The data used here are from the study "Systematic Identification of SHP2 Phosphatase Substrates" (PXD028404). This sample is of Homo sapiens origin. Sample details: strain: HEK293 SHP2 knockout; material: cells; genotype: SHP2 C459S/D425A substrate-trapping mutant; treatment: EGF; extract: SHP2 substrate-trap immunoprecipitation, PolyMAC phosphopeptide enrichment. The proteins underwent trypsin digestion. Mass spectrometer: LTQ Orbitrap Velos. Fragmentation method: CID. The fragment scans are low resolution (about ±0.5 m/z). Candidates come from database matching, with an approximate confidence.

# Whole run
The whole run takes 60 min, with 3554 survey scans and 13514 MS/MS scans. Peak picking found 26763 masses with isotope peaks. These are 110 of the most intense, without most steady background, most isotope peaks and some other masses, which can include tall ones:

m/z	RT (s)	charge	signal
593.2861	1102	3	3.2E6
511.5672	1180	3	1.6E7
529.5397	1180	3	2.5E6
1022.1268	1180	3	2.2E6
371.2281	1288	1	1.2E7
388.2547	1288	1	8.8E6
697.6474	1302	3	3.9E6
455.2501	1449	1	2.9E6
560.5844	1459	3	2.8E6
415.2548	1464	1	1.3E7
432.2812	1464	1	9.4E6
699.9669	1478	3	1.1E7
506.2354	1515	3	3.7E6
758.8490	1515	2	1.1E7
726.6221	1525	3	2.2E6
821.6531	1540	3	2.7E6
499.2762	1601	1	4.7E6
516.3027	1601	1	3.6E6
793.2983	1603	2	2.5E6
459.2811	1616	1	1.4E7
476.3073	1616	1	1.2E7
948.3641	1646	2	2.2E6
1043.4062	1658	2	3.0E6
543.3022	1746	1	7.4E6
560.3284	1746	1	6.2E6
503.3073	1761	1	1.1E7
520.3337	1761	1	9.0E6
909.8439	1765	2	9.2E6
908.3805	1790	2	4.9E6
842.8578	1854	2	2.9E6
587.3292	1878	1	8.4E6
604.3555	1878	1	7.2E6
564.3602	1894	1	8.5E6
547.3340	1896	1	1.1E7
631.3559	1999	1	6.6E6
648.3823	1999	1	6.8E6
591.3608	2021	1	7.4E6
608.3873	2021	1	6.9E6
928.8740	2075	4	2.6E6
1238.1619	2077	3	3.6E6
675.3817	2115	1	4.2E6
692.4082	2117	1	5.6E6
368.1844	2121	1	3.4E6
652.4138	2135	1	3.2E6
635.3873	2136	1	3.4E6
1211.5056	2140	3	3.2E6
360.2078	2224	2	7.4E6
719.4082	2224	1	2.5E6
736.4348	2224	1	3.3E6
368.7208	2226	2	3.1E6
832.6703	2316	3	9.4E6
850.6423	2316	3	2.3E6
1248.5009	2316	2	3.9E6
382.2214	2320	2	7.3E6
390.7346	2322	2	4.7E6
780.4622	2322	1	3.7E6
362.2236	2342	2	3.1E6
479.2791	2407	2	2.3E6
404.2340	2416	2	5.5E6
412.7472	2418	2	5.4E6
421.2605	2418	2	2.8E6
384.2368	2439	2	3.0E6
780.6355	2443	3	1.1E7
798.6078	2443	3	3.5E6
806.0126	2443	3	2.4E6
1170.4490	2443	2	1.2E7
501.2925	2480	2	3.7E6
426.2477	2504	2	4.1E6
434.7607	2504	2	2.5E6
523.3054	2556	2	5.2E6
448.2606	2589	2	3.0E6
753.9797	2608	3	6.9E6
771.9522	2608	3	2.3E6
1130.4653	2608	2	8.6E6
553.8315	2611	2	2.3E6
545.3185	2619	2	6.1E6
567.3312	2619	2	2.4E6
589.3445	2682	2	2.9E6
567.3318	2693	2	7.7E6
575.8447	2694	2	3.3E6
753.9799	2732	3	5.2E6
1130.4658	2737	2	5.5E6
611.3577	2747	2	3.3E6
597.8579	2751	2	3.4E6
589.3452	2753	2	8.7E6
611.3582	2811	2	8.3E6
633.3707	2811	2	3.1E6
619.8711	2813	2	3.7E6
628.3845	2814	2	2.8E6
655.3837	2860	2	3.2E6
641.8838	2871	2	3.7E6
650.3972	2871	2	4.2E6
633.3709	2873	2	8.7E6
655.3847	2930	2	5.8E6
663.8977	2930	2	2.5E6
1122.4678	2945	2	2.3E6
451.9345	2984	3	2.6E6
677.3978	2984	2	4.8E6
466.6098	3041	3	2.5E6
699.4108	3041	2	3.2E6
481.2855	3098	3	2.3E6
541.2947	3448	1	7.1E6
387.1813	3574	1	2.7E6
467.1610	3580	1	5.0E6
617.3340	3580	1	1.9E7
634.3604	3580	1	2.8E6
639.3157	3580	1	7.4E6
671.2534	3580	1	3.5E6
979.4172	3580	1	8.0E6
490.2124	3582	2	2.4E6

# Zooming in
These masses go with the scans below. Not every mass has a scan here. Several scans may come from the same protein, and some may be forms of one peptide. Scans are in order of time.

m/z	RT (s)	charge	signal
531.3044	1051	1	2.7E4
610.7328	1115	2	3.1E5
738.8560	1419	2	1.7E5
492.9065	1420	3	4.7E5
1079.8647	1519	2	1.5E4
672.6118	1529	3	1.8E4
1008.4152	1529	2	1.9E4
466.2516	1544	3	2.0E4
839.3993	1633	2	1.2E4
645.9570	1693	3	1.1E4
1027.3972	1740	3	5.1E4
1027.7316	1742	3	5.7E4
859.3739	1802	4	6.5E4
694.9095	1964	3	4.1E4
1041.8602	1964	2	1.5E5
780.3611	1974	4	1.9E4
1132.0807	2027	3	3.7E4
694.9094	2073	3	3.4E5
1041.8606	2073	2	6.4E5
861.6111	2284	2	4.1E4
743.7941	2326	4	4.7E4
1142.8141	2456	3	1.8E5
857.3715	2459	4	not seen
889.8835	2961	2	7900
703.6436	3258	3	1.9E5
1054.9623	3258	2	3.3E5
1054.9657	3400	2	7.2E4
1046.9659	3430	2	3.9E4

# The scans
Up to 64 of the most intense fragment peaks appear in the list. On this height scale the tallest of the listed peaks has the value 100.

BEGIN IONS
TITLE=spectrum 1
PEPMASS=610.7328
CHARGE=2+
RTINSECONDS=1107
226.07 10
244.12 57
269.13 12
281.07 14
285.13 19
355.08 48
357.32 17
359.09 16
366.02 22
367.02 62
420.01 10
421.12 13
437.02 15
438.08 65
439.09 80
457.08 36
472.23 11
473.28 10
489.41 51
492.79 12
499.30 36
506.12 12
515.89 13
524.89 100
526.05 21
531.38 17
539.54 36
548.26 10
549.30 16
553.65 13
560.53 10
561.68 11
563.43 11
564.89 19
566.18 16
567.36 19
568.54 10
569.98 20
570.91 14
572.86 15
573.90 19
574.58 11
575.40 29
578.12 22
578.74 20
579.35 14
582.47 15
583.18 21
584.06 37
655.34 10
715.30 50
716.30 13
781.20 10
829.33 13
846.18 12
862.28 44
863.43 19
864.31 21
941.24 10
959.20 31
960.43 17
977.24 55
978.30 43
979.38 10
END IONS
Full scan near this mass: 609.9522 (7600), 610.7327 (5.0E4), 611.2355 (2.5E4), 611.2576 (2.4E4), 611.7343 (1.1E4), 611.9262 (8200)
Best match: GDADM[+15.9949]Y[+79.9663]DLPK
Certainty: 99%
Protein: Emerin (EMD, P50402)
What each peak is: 244.12 = y2; 357.32 = y3; 472.23 = y4; 715.30 = y5; 862.28 = y6; 489.41 = y7^2; 524.89 = y8^2; 359.09 = b4; 506.12 = b5; 864.31 = b7; 846.18 = b7-H2O; 959.20 = b8-H2O; 226.07 = b3-H2O or y2-H2O; 977.24 = y7 or b8; 716.30 = y5 isotope; 863.43 = y6 isotope

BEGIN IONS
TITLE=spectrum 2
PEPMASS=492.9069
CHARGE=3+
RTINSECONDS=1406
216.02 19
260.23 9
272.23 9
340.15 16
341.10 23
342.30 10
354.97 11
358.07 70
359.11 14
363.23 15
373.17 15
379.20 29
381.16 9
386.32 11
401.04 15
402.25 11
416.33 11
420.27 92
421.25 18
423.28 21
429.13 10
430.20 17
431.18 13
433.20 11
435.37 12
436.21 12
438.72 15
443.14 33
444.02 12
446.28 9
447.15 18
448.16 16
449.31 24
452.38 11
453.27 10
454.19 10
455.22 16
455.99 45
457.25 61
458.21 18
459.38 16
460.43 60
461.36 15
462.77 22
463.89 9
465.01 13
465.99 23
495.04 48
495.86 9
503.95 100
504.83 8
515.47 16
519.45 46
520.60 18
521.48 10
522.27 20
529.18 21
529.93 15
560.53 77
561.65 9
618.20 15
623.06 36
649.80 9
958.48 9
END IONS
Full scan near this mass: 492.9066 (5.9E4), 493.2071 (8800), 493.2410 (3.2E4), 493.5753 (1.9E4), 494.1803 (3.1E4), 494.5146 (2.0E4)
Best match: Y[+79.9663]NIPHGPVVGSTR
Certainty: 99%
Protein: Emerin (EMD, P50402)
What each peak is: 363.23 = y3; 420.27 = y4; 519.45 = y5; 455.22 = y9^2; 503.95 = y10^2; 560.53 = y11^2; 358.07 = b2; 430.20 = b7^2; 958.48 = b8; 529.18 = b9^2; 340.15 = b2-H2O; 341.10 = b2-NH3; 454.19 = b3-NH3; 216.02 = a1; 443.14 = a3; 359.11 = b2 isotope; 421.25 = y4 isotope; 520.60 = y5 isotope

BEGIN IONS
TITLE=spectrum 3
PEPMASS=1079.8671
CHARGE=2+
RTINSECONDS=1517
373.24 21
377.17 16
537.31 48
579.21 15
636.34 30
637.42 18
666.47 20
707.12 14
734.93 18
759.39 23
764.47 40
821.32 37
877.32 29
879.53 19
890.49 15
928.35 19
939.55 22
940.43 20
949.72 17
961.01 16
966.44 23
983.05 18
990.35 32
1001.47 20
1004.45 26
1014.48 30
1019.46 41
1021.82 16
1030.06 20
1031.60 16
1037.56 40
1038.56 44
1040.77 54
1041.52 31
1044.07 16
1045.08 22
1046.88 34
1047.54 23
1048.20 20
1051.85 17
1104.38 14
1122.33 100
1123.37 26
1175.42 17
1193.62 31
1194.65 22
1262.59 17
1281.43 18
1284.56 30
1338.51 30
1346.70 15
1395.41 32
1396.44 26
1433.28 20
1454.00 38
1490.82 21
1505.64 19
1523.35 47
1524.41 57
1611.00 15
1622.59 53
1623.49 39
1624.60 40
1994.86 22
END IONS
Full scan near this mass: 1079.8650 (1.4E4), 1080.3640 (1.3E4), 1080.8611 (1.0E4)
Best match: DYEEVGADSADGEDEGEEY[+79.9663]
Certainty: 90%
Protein: Tubulin alpha-1C chain (TUBA1C, Q9BQE3)
What each peak is: 821.32 = y6; 1122.33 = y9; 1193.62 = y10; 1395.41 = y12; 1523.35 = y14; 1622.59 = y15; 537.31 = b4; 636.34 = b5; 764.47 = b7; 879.53 = b8; 966.44 = b9; 1037.56 = b10; 1338.51 = b13; 373.24 = y2-H2O; 1104.38 = y9-H2O; 1175.42 = y10-H2O; 1505.64 = y14-H2O; 1019.46 = b10-H2O; 1123.37 = y9 isotope; 1194.65 = y10 isotope; 1396.44 = y12 isotope; 1623.49 = y15 isotope

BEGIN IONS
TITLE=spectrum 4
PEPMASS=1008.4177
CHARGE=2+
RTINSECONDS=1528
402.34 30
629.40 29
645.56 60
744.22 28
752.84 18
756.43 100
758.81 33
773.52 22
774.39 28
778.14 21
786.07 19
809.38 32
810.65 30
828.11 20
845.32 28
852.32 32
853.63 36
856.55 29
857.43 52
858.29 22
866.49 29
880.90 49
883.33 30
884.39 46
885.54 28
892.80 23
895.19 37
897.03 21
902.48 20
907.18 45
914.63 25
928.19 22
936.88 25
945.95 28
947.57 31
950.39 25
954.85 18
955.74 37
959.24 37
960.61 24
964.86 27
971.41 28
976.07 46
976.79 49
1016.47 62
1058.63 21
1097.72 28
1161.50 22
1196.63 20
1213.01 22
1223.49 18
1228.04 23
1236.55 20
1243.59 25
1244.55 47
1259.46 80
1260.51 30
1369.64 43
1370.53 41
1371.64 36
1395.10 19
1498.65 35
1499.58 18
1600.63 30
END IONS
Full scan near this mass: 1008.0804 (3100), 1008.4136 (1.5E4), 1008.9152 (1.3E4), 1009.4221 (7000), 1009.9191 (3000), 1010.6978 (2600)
Best match: VADLTEQY[+79.9663]NEQY[+79.9663]GAVR
Certainty: 99%
Protein: RNA-binding protein 4 (RBM4, Q9BWF3)
What each peak is: 402.34 = y4; 773.52 = y6; 902.48 = y7; 1016.47 = y8; 1259.46 = y9; 758.81 = y11^2; 809.38 = y12^2; 959.24 = y15^2; 629.40 = b6; 1243.59 = b10; 914.63 = y14-H2O^2; 1260.51 = y9 isotope

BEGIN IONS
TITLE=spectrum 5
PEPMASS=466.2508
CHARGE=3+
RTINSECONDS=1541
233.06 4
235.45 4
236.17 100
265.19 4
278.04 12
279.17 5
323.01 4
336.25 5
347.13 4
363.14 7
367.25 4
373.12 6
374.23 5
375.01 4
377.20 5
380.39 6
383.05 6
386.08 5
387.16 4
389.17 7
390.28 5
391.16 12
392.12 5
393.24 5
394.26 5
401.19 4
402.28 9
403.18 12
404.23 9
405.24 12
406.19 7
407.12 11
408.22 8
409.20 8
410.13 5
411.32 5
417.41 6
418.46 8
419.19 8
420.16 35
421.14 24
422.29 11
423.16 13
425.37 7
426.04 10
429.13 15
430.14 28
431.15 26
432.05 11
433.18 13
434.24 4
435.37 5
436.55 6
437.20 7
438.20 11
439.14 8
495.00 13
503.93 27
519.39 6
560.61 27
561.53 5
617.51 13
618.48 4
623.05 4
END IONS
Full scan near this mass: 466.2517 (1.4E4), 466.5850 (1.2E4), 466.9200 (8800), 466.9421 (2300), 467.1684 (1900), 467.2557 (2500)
Relative to scan 2, this peptide measures about 79.97 Da lighter. Shared peaks include that scan's y4, y10^2 and y11^2. Moved by the same mass: that scan's b2 to 278.04.
Best match: YNIPHGPVVGSTR
Certainty: 99%
Protein: Emerin (EMD, P50402)
What each peak is: 420.16 = y4; 503.93 = y10^2; 560.61 = y11^2; 617.51 = y12^2; 278.04 = b2; 391.16 = b3; 403.18 = y4-NH3

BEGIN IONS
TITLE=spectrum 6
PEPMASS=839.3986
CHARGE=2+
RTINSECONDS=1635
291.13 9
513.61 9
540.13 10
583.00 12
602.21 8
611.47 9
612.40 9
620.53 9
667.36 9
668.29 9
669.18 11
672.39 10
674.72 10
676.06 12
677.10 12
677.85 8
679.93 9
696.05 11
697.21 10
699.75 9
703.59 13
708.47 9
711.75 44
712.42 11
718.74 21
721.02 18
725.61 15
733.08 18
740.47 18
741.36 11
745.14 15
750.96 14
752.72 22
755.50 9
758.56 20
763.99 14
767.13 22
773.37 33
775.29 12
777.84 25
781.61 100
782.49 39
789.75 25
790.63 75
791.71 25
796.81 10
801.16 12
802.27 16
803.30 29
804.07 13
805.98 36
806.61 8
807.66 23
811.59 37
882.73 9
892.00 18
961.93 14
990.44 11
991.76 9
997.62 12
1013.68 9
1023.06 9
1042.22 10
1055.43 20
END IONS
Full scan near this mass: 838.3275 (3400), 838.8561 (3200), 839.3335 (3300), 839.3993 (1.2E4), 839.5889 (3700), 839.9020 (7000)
Best match: ASS[+79.9663]LNENVDHSALLK
Certainty: 20%
Other contenders: ASSLNENVDHS[+79.9663]ALLK (10%)
Protein: Neurabin-2 (PPP1R9B, Q96SB3), if the peptide is right
What each peak is, assuming the first: 620.53 = y11^2; 711.75 = y13-H3PO4^2; 790.63 = prec-H3PO4^2

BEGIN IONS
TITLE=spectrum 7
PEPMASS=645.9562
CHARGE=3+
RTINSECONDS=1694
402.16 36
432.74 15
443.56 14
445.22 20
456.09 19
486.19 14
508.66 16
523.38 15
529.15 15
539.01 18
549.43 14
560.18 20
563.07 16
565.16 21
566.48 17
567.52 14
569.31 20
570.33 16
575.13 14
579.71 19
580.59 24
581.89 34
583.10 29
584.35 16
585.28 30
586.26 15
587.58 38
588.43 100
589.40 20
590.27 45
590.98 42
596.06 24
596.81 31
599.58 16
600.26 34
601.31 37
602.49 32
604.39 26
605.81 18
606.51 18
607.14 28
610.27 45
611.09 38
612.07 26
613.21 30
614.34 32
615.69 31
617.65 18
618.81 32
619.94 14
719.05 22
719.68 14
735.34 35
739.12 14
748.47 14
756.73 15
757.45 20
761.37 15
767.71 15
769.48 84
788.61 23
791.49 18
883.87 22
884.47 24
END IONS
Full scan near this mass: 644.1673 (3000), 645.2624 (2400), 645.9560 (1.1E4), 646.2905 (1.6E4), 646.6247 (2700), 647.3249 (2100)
Against scan 4, this peptide measures about 79.97 Da lighter. Recurring here: scan 4's y4. Moved by the same mass, divided by the ion's charge: scan 4's y11^2 to 719.05, y12^2 to 769.48.
Best match: VADLTEQY[+79.9663]NEQYGAVR
Certainty: 60%
Other contenders: VADLTEQYNEQY[+79.9663]GAVR (25%)
Protein: RNA-binding protein 4 (RBM4, Q9BWF3)
What each peak is, assuming the first: 402.16 = y4; 565.16 = y5; 590.27 = y9^2; 719.05 = y11^2; 769.48 = y12^2; 757.45 = b7

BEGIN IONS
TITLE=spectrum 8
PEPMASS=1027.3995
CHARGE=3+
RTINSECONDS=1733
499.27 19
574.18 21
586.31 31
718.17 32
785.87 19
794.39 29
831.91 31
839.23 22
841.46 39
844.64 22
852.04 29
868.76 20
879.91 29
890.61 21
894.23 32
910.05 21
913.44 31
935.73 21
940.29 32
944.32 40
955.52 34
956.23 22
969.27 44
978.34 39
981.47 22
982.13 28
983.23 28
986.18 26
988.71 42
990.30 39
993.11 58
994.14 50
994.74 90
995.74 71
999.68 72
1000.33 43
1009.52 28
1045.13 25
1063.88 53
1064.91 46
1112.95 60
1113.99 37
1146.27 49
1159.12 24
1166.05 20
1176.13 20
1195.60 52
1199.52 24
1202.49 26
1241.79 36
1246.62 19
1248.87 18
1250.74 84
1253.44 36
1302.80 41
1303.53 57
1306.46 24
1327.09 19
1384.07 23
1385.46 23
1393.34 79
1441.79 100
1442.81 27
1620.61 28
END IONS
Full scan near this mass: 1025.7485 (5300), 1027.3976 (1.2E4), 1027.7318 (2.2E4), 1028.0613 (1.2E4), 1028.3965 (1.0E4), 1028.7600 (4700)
Best match: VVDYSQFQES[+79.9663]DDADEDY[+79.9663]GRDSGPPTK
Certainty: 65%
Other contenders: VVDYSQFQES[+79.9663]DDADEDYGRDS[+79.9663]GPPTK (15%)
Protein: Nuclear ubiquitous casein and cyclin-dependent kinase substrate 1 (NUCKS1, Q9H1E3), if the peptide is right
What each peak is, assuming the first: 499.27 = y5; 586.31 = y6; 794.39 = y14^2; 852.04 = y15^2; 993.11 = y17^2; 1302.80 = y22^2; 868.76 = y22^3; 1384.07 = y23^2; 1441.79 = y24^2; 839.23 = b7; 913.44 = b16-H3PO4^2; 994.74 = prec-H3PO4^3

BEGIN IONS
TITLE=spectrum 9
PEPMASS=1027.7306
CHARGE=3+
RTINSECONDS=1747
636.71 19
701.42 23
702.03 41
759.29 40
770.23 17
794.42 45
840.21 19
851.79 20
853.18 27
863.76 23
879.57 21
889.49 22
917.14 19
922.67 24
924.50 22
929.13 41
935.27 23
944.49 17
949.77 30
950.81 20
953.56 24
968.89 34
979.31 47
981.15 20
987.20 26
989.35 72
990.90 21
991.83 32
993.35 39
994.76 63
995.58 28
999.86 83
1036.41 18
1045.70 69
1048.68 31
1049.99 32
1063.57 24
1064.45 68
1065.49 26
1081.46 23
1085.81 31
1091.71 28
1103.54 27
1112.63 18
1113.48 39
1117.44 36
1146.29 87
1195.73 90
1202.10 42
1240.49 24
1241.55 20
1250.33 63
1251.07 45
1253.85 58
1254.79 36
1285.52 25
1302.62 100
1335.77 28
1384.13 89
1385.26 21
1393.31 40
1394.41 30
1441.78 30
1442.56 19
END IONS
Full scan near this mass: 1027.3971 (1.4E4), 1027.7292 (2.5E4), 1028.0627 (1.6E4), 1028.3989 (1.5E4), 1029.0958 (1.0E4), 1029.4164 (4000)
Best match: VVDY[+79.9663]SQFQESDDADEDY[+79.9663]GRDSGPPTK isolated at M+1
Certainty: 30%
Other contenders: VVDYS[+79.9663]QFQESDDADEDY[+79.9663]GRDSGPPTK isolated at M+1 (30%); VVDYS[+79.9663]Q[+0.9840]FQESDDADEDY[+79.9663]GRDSGPPTK (10%); VVDYSQFQES[+79.9663]DDADEDY[+79.9663]GRDSGPPTK isolated at M+1 (5%)
Protein: Nuclear ubiquitous casein and cyclin-dependent kinase substrate 1 (NUCKS1, Q9H1E3), if the peptide is right
What each peak is, assuming the first: 701.42 = y7; 759.29 = y13^2; 794.42 = y14^2; 851.79 = y15^2; 1081.46 = y19^2; 1384.13 = y23^2; 1441.78 = y24^2; 994.76 = y25^3; 840.21 = b14^2; 1112.63 = b18^2; 1103.54 = b18-H2O^2

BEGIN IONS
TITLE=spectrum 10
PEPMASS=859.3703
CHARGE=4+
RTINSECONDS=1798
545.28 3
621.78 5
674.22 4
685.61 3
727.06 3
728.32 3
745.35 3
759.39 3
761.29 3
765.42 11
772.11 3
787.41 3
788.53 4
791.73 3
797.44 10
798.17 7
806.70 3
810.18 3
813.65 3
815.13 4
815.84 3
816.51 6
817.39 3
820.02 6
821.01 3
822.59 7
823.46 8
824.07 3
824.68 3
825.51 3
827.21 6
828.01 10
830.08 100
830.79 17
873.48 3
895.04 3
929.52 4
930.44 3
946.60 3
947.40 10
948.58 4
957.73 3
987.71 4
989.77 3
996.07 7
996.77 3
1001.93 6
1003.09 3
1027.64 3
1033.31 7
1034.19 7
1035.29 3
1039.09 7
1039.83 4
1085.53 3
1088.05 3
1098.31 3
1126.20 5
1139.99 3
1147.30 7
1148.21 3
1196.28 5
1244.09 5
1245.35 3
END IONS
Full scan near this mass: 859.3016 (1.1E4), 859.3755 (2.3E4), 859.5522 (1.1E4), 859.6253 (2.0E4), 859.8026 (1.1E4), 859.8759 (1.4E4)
Best match: STLGDAEASDPPPPY[+79.9663]SDFHPNNQESTLSHSR isolated at M+1
Certainty: 35%
Other contenders: STLGDAEASDPPPPY[+79.9663]SDFHPNN[+0.9840]QESTLSHSR (25%); STLGDAEASDPPPPY[+79.9663]SDFHPN[+0.9840]NQESTLSHSR (20%); STLGDAEASDPPPPY[+79.9663]SDFHPNNQ[+0.9840]ESTLSHSR (5%)
Protein: BRISC complex subunit Abraxas 2 (ABRAXAS2, Q15018)
What each peak is, assuming the first: 787.41 = y7; 765.42 = y19^3; 797.44 = y20^3; 830.08 = y21^3; 545.28 = b6; 674.22 = b7; 745.35 = b8; 947.40 = b10; 948.58 = b10 isotope

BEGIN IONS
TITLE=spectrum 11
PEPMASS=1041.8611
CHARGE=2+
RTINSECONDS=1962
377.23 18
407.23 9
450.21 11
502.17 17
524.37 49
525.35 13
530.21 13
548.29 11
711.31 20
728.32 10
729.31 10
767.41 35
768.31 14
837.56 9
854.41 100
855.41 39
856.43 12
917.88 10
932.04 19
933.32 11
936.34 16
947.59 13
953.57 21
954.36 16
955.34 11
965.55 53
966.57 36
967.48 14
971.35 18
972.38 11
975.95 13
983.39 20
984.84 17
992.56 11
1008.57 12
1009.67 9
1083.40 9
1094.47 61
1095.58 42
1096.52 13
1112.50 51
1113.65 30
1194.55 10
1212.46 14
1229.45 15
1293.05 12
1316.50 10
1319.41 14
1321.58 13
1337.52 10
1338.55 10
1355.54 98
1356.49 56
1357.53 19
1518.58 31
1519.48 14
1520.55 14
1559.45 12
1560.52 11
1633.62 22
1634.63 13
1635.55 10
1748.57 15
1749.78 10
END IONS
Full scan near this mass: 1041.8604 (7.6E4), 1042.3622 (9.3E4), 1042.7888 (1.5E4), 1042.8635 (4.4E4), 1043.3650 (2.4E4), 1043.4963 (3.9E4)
Best match: GYNDDYY[+79.9663]EESY[+79.9663]FTTR
Certainty: 99%
Protein: Emerin (EMD, P50402)
What each peak is: 377.23 = y3; 524.37 = y4; 767.41 = y5; 854.41 = y6; 983.39 = y7; 1112.50 = y8; 1355.54 = y9; 1518.58 = y10; 1633.62 = y11; 1748.57 = y12; 932.04 = y13^2; 450.21 = b4; 728.32 = b6; 971.35 = b7; 1229.45 = b9; 1316.50 = b10; 1559.45 = b11; 1337.52 = y9-H2O; 548.29 = b5-NH3; 711.31 = b6-NH3; 1083.40 = b8-NH3; 1212.46 = b9-NH3; 525.35 = y4 isotope; 768.31 = y5 isotope; 855.41 = y6 isotope; 972.38 = b7 isotope; 1113.65 = y8 isotope; 1356.49 = y9 isotope; 1519.48 = y10 isotope; 1560.52 = b11 isotope; 1634.63 = y11 isotope

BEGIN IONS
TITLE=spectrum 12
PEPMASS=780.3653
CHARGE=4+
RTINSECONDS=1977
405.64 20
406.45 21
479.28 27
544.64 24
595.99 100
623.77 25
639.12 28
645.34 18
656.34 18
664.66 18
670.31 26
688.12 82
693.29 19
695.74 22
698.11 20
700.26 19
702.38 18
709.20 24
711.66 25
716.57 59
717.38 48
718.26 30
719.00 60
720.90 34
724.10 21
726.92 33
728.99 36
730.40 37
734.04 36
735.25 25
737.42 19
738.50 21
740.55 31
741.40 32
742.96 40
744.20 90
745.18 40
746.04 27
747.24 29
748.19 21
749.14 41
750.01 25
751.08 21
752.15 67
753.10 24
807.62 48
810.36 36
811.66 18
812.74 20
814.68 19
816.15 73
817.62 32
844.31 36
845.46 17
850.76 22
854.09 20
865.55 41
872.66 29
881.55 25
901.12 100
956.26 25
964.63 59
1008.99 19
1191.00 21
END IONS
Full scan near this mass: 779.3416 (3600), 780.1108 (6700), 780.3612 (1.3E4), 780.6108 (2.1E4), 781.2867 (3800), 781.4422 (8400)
Best match: SAS[+79.9663]PHRSAY[+79.9663]EAGIQALKPPDAPGPDEAPK isolated at M+1
Certainty: 45%
Other contenders: SASPHRS[+79.9663]AY[+79.9663]EAGIQALKPPDAPGPDEAPK isolated at M+1 (20%); SAS[+79.9663]PHRS[+79.9663]AYEAGIQALKPPDAPGPDEAPK isolated at M+1 (10%); S[+79.9663]ASPHRSAY[+79.9663]EAGIQALKPPDAPGPDEAPK isolated at M+1 (5%)
Protein: Neurabin-2 (PPP1R9B, Q96SB3)
What each peak is, assuming the first: 656.34 = y6; 810.36 = y8; 881.55 = y9; 595.99 = y12^2; 716.57 = y14^2; 752.15 = y15^2; 816.15 = y16^2; 872.66 = y17^2; 901.12 = y18^2; 623.77 = b10^2; 744.20 = b13^2; 844.31 = b15^2; 964.63 = b17^2

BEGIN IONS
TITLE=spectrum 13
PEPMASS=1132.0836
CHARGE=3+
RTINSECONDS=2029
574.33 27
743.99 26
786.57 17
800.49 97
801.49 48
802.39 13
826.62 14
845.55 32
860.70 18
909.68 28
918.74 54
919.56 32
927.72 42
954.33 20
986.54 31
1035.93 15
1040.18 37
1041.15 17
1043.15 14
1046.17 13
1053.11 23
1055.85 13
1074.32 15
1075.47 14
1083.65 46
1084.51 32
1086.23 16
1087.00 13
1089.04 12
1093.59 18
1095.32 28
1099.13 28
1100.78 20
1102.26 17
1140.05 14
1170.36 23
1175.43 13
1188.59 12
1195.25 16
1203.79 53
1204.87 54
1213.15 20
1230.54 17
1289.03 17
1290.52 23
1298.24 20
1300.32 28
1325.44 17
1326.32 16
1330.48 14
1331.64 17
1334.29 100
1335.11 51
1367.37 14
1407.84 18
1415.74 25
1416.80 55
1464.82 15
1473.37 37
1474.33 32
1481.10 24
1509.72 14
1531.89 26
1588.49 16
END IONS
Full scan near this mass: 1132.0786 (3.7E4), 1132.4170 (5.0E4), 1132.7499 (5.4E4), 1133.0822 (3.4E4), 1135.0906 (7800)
Best match: GYNDDYY[+79.9663]EESY[+79.9663]FTTRTY[+79.9663]GEPESAGPSR
Certainty: 85%
Protein: Emerin (EMD, P50402)
What each peak is: 574.33 = y6; 800.49 = y8; 986.54 = y10; 1330.48 = y12; 743.99 = y13^2; 918.74 = y16^2; 1040.18 = y17^2; 1334.29 = y21^2; 1415.74 = y22^2; 1473.37 = y23^2; 1204.87 = b17^2; 1298.24 = b19^2; 954.33 = b7-NH3; 1289.03 = b19-H2O^2; 1481.10 = b23-H2O^2; 1509.72 = b24-H2O^2; 1083.65 = y18^2 or b16^2; 801.49 = y8 isotope

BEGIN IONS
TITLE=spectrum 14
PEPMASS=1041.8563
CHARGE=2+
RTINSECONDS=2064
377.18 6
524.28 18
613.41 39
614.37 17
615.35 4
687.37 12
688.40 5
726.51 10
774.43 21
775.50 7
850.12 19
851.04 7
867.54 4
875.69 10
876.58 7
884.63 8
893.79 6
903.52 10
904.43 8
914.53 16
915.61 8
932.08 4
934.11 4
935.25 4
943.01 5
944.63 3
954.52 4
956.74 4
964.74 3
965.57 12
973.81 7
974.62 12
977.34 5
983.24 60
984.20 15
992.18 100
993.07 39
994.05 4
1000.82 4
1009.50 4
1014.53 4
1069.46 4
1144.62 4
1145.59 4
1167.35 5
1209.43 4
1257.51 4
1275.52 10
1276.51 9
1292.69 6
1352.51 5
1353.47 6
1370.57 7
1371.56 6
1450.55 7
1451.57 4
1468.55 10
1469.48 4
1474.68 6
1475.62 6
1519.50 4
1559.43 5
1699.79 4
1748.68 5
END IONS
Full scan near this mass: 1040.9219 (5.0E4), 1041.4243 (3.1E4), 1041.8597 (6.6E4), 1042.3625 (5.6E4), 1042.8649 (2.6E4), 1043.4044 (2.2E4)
The same precursor as scan 11, but 2 min later. A modification may sit on another residue here, which would move the fragments between the two sites. Shared peaks include that scan's b11, y3, y4, y12 and y13^2.
Best match: GYNDDY[+79.9663]Y[+79.9663]EESYFTTR
Certainty: 95%
Protein: Emerin (EMD, P50402)
What each peak is: 377.18 = y3; 524.28 = y4; 687.37 = y5; 774.43 = y6; 903.52 = y7; 1275.52 = y9; 1748.68 = y12; 932.08 = y13^2; 1559.43 = b11; 1014.53 = y8-H2O; 1257.51 = y9-H2O; 688.40 = y5 isotope; 775.50 = y6 isotope; 1276.51 = y9 isotope

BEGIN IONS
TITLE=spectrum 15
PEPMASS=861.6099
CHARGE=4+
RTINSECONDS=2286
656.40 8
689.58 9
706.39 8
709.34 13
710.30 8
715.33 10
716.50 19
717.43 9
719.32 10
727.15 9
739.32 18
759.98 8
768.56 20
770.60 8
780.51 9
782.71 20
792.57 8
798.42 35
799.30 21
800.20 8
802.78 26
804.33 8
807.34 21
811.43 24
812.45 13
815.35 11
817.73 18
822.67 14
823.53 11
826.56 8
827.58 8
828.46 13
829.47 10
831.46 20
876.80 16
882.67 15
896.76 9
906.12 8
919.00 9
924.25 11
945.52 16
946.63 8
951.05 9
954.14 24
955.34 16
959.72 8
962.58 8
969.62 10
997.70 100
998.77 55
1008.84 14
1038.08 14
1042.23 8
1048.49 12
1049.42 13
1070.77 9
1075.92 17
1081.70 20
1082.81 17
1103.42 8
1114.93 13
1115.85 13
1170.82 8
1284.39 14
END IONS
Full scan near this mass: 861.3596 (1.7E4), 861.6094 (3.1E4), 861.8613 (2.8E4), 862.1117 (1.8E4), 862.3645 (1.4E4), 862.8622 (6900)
Best match: LSPPSSSAASSY[+79.9663]SFSDLNSTRGDADM[+15.9949]Y[+79.9663]DLPK isolated at M+1
Certainty: 30%
Other contenders: LSPPSSSAASSY[+79.9663]SFSDLN[+0.9840]STRGDADM[+15.9949]Y[+79.9663]DLPK (25%); LSPPSSSAAS[+79.9663]SYSFSDLNSTRGDADM[+15.9949]Y[+79.9663]DLPK isolated at M+1 (15%); LSPPSSSAASS[+79.9663]YSFSDLNSTRGDADM[+15.9949]Y[+79.9663]DLPK isolated at M+1 (10%)
Protein: Emerin (EMD, P50402), if the peptide is right
What each peak is, assuming the first: 715.33 = y5; 1048.49 = y8; 954.14 = y16^2; 997.70 = y17^2; 656.40 = b7; 798.42 = b9; 826.56 = b16^2; 709.34 = b8-H2O; 710.30 = b8-H2O isotope; 799.30 = b9 isotope

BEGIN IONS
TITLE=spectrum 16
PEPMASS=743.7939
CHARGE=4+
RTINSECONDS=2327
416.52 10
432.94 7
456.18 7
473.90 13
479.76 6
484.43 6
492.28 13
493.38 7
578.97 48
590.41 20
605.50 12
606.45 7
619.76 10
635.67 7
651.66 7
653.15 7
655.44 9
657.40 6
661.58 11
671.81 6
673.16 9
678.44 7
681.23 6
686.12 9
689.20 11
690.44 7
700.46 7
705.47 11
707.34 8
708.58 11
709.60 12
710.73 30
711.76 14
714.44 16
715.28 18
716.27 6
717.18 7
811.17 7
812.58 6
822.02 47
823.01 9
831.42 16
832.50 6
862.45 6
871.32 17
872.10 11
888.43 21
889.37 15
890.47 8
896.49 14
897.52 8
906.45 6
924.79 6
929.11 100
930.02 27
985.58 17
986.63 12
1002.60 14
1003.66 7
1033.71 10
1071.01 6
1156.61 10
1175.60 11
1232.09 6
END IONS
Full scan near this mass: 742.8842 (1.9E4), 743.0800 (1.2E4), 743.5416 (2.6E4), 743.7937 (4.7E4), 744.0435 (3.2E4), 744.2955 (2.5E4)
Best match: DRDSHEDGDY[+79.9663]Y[+79.9663]EVDINGPEILAC[+58.0055]K isolated at M+1
Certainty: 65%
Other contenders: DRDS[+79.9663]HEDGDYY[+79.9663]EVDINGPEILAC[+58.0055]K isolated at M+1 (10%); DRDSHEDGDY[+79.9663]Y[+79.9663]EVDIN[+0.9840]GPEILAC[+58.0055]K (10%); DRDS[+79.9663]HEDGDY[+79.9663]YEVDINGPEILAC[+58.0055]K isolated at M+1 (5%)
Protein: Protein bicaudal D homolog 2 (BICD2, Q8TD16)
What each peak is, assuming the first: 492.28 = y4; 605.50 = y5; 831.42 = y7; 416.52 = y7^2; 888.43 = y8; 1002.60 = y9; 822.02 = b12^2; 871.32 = b13^2; 929.11 = b14^2; 619.76 = b14^3; 985.58 = b15^2; 1071.01 = b17^2; 714.44 = b17^3; 456.18 = b4-H2O; 832.50 = y7 isotope; 889.37 = y8 isotope; 1003.66 = y9 isotope

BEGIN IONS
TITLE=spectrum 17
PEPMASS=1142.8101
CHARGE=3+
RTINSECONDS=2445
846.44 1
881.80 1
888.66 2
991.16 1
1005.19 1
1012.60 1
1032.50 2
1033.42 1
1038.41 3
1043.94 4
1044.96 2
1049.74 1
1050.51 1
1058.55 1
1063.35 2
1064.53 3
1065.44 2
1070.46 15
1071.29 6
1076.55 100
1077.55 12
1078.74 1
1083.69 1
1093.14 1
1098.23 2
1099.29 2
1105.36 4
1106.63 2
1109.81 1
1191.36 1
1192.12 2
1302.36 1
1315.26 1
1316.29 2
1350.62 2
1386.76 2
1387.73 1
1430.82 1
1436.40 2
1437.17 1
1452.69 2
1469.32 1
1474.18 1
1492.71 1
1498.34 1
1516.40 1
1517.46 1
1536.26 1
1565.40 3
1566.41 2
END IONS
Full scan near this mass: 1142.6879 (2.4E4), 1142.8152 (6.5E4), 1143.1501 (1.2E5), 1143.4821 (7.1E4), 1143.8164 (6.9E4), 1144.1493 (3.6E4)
Best match: LSPPSSSAASSY[+79.9663]SFSDLNSTRGDADMY[+79.9663]DLPK
Certainty: 50%
Other contenders: LSPPSSSAAS[+79.9663]SYSFSDLNSTRGDADMY[+79.9663]DLPK (10%); LSPPSSSAASS[+79.9663]YSFSDLNSTRGDADMY[+79.9663]DLPK (5%); LS[+79.9663]PPSSSAASSYSFSDLNSTRGDADMY[+79.9663]DLPK (5%)
Protein: Emerin (EMD, P50402), if the peptide is right
What each peak is, assuming the first: 1032.50 = y8; 888.66 = y15^2; 1565.40 = y28^2; 1043.94 = y28^3; 1076.55 = y29^3; 1105.36 = y30^3; 1070.46 = y29-H2O^3 or y29-NH3^3; 1033.42 = y8 isotope

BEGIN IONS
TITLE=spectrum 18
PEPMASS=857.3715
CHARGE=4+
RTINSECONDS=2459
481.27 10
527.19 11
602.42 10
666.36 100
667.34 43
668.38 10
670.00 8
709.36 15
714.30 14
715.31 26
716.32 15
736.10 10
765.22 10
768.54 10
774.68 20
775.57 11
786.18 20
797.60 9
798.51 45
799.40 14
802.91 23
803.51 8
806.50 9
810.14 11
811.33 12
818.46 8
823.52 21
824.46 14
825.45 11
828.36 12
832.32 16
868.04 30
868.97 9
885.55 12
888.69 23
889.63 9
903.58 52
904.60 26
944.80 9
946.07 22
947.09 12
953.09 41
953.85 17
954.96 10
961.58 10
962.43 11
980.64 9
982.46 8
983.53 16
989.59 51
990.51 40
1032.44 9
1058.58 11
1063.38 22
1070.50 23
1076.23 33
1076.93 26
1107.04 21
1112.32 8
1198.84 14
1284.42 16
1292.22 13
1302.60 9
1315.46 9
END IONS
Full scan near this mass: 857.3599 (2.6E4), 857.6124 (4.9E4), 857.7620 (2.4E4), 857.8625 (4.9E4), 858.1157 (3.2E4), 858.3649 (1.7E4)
Best match: LSPPSSSAASSY[+79.9663]SFSDLNSTRGDADMY[+79.9663]DLPK
Certainty: 30%
Other contenders: LSPPSSSAASS[+79.9663]YSFSDLNSTRGDADMY[+79.9663]DLPK (25%); LS[+79.9663]PPSSSAASSYSFSDLNSTRGDADMY[+79.9663]DLPK (10%); LSPPSSSAAS[+79.9663]SYSFSDLNSTRGDADMY[+79.9663]DLPK (5%)
Protein: Emerin (EMD, P50402), if the peptide is right
What each peak is, assuming the first: 715.31 = y5; 1032.44 = y8; 888.69 = y15^2; 946.07 = y16^2; 989.59 = y17^2; 1076.23 = y29^3; 798.51 = b9; 885.55 = b10; 1302.60 = b13; 983.53 = b19^2; 1112.32 = b21^2; 828.36 = y6-H2O; 1284.42 = b13-H2O; 709.36 = b8-H2O or y18^3; 716.32 = y5 isotope; 799.40 = b9 isotope

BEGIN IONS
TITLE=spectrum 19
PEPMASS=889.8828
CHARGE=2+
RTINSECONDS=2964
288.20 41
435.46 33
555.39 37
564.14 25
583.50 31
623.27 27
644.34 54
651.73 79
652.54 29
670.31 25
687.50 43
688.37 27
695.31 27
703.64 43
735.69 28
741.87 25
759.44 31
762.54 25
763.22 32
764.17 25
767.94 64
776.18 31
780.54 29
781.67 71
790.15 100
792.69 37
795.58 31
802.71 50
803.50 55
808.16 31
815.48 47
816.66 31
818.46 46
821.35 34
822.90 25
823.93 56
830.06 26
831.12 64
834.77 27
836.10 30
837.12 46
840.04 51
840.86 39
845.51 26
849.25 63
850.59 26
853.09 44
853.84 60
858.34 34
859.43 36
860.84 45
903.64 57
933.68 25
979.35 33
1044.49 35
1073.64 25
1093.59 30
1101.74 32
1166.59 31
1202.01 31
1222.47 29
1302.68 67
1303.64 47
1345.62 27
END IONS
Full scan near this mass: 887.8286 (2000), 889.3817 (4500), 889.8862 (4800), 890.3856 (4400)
Best match: ENC[+58.0055]APLY[+79.9663]DDALFLR isolated at M+1
Certainty: 40%
Protein: Tyrosine-protein phosphatase non-receptor type 18 (PTPN18, Q99952), if the peptide is right
What each peak is: 288.20 = y2; 435.46 = y3; 849.25 = y7; 1302.68 = y10; 651.73 = y10^2; 687.50 = y11^2; 767.94 = y12^2; 1044.49 = b8; 1303.64 = y10 isotope

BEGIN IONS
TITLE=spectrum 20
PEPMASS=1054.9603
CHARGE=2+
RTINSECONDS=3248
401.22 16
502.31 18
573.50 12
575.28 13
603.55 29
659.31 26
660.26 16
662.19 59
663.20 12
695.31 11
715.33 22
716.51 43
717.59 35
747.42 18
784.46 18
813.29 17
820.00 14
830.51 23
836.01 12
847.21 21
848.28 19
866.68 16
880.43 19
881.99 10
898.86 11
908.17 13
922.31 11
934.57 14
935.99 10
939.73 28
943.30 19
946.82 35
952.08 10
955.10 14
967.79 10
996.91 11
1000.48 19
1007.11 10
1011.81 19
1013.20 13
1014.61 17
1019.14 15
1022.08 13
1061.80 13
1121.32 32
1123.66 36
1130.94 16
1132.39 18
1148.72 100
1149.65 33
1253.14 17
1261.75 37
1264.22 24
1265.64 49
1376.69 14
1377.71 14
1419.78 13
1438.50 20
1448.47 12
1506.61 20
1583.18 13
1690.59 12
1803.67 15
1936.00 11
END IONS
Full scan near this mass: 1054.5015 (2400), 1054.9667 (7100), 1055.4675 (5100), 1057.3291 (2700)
Best match: [+42.0106]-M[+15.9949]DNY[+79.9663]ADLSDTELTTLLR
Certainty: 99%
Protein: Emerin (EMD, P50402)
What each peak is: 502.31 = y4; 603.55 = y5; 716.51 = y6; 946.82 = y8; 1148.72 = y10; 1261.75 = y11; 1376.69 = y12; 662.19 = b4; 848.28 = b6; 1506.61 = b12; 715.33 = b5-H2O; 943.30 = b7-H2O; 1690.59 = b14-H2O; 1803.67 = b15-H2O; 401.22 = b3-H2O or y3; 663.20 = b4 isotope; 1149.65 = y10 isotope; 1377.71 = y12 isotope

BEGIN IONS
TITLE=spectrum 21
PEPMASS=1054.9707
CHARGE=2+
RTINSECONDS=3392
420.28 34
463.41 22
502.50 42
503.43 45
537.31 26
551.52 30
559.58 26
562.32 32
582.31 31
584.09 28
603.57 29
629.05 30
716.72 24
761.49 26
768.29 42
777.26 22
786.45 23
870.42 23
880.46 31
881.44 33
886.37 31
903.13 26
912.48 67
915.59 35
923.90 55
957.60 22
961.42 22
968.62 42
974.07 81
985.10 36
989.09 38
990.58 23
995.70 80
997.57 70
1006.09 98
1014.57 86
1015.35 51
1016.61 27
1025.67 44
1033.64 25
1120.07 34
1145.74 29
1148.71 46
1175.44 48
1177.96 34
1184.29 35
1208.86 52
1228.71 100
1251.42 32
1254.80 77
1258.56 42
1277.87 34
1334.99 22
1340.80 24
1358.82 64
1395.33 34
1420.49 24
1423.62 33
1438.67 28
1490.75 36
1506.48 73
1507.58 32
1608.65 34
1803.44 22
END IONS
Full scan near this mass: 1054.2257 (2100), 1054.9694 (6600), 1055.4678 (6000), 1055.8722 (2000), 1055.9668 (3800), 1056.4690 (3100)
Same precursor as scan 20, but 2 min later. A modification may sit on another residue here, which would move the fragments between the two sites. The peaks in common include scan 20's b12, y4, y5 and y6.
Best match: [+42.0106]-M[+15.9949]DNYADLSDT[+79.9663]ELTTLLR
Certainty: 60%
Other contenders: [+42.0106]-M[+15.9949]DNYADLS[+79.9663]DTELTTLLR (25%)
Protein: Emerin (EMD, P50402)
What each peak is, assuming the first: 502.50 = y4; 603.57 = y5; 716.72 = y6; 1228.71 = y10; 903.13 = y15^2; 582.31 = b4; 768.29 = b6; 881.44 = b7; 968.62 = b8; 1506.48 = b12; 1358.82 = y12-H3PO4; 1438.67 = y12-H2O; 1006.09 = prec-H3PO4^2; 1507.58 = b12 isotope

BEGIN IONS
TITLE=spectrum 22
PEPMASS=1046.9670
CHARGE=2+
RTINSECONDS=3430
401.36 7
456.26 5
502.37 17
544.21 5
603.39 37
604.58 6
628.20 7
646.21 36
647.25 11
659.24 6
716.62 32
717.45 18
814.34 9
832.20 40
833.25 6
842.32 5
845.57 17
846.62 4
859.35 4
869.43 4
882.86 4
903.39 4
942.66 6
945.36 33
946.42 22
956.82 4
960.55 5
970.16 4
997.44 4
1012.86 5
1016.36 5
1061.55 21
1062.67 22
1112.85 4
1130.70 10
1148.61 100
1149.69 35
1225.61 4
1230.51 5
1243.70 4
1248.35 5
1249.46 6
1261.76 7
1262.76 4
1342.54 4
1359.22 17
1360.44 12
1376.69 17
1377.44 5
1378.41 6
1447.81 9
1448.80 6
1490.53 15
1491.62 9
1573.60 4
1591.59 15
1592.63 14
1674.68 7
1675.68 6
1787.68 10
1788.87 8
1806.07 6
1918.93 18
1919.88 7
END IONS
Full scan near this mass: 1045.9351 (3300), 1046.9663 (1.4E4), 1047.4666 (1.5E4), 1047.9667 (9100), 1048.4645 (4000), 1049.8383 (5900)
Compared with scan 20, this peptide measures about 15.99 Da lighter. Recurring here: scan 20's y4, y5, y6, y10, y11 and y12. Shifted by that mass: that scan's b4 to 646.21, b6 to 832.20, b12 to 1490.53.
Best match: [+42.0106]-MDNY[+79.9663]ADLSDTELTTLLR
Certainty: 99%
Protein: Emerin (EMD, P50402)
What each peak is: 401.36 = y3; 502.37 = y4; 603.39 = y5; 716.62 = y6; 845.57 = y7; 1061.55 = y9; 1148.61 = y10; 1261.76 = y11; 1376.69 = y12; 1447.81 = y13; 960.55 = y16^2; 646.21 = b4; 832.20 = b6; 945.36 = b7; 1248.35 = b10; 1377.44 = b11; 1490.53 = b12; 1591.59 = b13; 1918.93 = b16; 1130.70 = y10-H2O; 1243.70 = y11-H2O; 628.20 = b4-H2O; 814.34 = b6-H2O; 1230.51 = b10-H2O; 1573.60 = b13-H2O; 1674.68 = b14-H2O; 1787.68 = b15-H2O; 604.58 = y5 isotope; 647.25 = b4 isotope; 717.45 = y6 isotope; 833.25 = b6 isotope; 846.62 = y7 isotope; 946.42 = b7 isotope; 1149.69 = y10 isotope; 1262.76 = y11 isotope; 1448.80 = y13 isotope; 1491.62 = b12 isotope; 1592.63 = b13 isotope; 1788.87 = b15-H2O isotope

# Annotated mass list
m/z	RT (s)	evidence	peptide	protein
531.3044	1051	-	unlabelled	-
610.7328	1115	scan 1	GDADM[+15.9949]Y[+79.9663]DLPK	EMD
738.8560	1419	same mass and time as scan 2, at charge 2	Y[+79.9663]NIPHGPVVGSTR	EMD
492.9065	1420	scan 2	Y[+79.9663]NIPHGPVVGSTR	EMD
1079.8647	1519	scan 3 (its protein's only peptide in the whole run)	DYEEVGADSADGEDEGEEY[+79.9663]	TUBA1C (rests on one peptide)
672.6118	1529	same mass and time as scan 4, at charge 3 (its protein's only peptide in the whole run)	VADLTEQY[+79.9663]NEQY[+79.9663]GAVR	RBM4 (rests on one peptide)
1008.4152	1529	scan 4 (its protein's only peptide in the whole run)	VADLTEQY[+79.9663]NEQY[+79.9663]GAVR	RBM4 (rests on one peptide)
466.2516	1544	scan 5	YNIPHGPVVGSTR	EMD
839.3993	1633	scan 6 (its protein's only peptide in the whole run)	ASS[+79.9663]LNENVDHSALLK (only a guess)	PPP1R9B, if the peptide is right (rests on one peptide)
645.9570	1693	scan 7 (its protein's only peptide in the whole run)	VADLTEQY[+79.9663]NEQYGAVR (site uncertain)	RBM4 (rests on one peptide)
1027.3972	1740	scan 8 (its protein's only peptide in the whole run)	VVDYSQFQES[+79.9663]DDADEDY[+79.9663]GRDSGPPTK (uncertain)	NUCKS1, if the peptide is right (rests on one peptide)
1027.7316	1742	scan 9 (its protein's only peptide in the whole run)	VVDY[+79.9663]SQFQESDDADEDY[+79.9663]GRDSGPPTK isolated at M+1 (only a guess)	NUCKS1, if the peptide is right (rests on one peptide)
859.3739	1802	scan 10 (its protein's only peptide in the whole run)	STLGDAEASDPPPPY[+79.9663]SDFHPNNQESTLSHSR isolated at M+1 (uncertain)	ABRAXAS2 (rests on one peptide)
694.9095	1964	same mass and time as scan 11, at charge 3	GYNDDYY[+79.9663]EESY[+79.9663]FTTR	EMD
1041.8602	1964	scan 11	GYNDDYY[+79.9663]EESY[+79.9663]FTTR	EMD
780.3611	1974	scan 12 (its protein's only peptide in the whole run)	SAS[+79.9663]PHRSAY[+79.9663]EAGIQALKPPDAPGPDEAPK isolated at M+1 (site uncertain)	PPP1R9B (rests on one peptide)
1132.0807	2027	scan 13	GYNDDYY[+79.9663]EESY[+79.9663]FTTRTY[+79.9663]GEPESAGPSR	EMD
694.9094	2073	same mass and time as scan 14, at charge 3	GYNDDY[+79.9663]Y[+79.9663]EESYFTTR	EMD
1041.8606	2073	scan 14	GYNDDY[+79.9663]Y[+79.9663]EESYFTTR	EMD
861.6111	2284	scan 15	LSPPSSSAASSY[+79.9663]SFSDLNSTRGDADM[+15.9949]Y[+79.9663]DLPK isolated at M+1 (only a guess)	EMD, if the peptide is right
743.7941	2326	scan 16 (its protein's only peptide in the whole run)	DRDSHEDGDY[+79.9663]Y[+79.9663]EVDINGPEILAC[+58.0055]K isolated at M+1 (modification uncertain)	BICD2 (rests on one peptide)
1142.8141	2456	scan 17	LSPPSSSAASSY[+79.9663]SFSDLNSTRGDADMY[+79.9663]DLPK (only a guess)	EMD, if the peptide is right
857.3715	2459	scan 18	LSPPSSSAASSY[+79.9663]SFSDLNSTRGDADMY[+79.9663]DLPK (only a guess)	EMD, if the peptide is right
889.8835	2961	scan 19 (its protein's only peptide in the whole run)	ENC[+58.0055]APLY[+79.9663]DDALFLR isolated at M+1 (only a guess)	PTPN18, if the peptide is right (rests on one peptide)
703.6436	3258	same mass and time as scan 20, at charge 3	[+42.0106]-M[+15.9949]DNY[+79.9663]ADLSDTELTTLLR	EMD
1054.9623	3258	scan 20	[+42.0106]-M[+15.9949]DNY[+79.9663]ADLSDTELTTLLR	EMD
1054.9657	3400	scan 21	[+42.0106]-M[+15.9949]DNYADLSDT[+79.9663]ELTTLLR (site uncertain)	EMD
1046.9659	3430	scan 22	[+42.0106]-MDNY[+79.9663]ADLSDTELTTLLR	EMD

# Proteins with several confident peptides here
- Scans 1, 2, 5, 11, 13, 14, 20, 21 and 22: 5 peptides of Emerin (EMD, P50402). These scans cover residues 1-17, 19-31, 69-78 and 89-115 of its 254 residues. Scans 15, 17 and 18 may belong here too.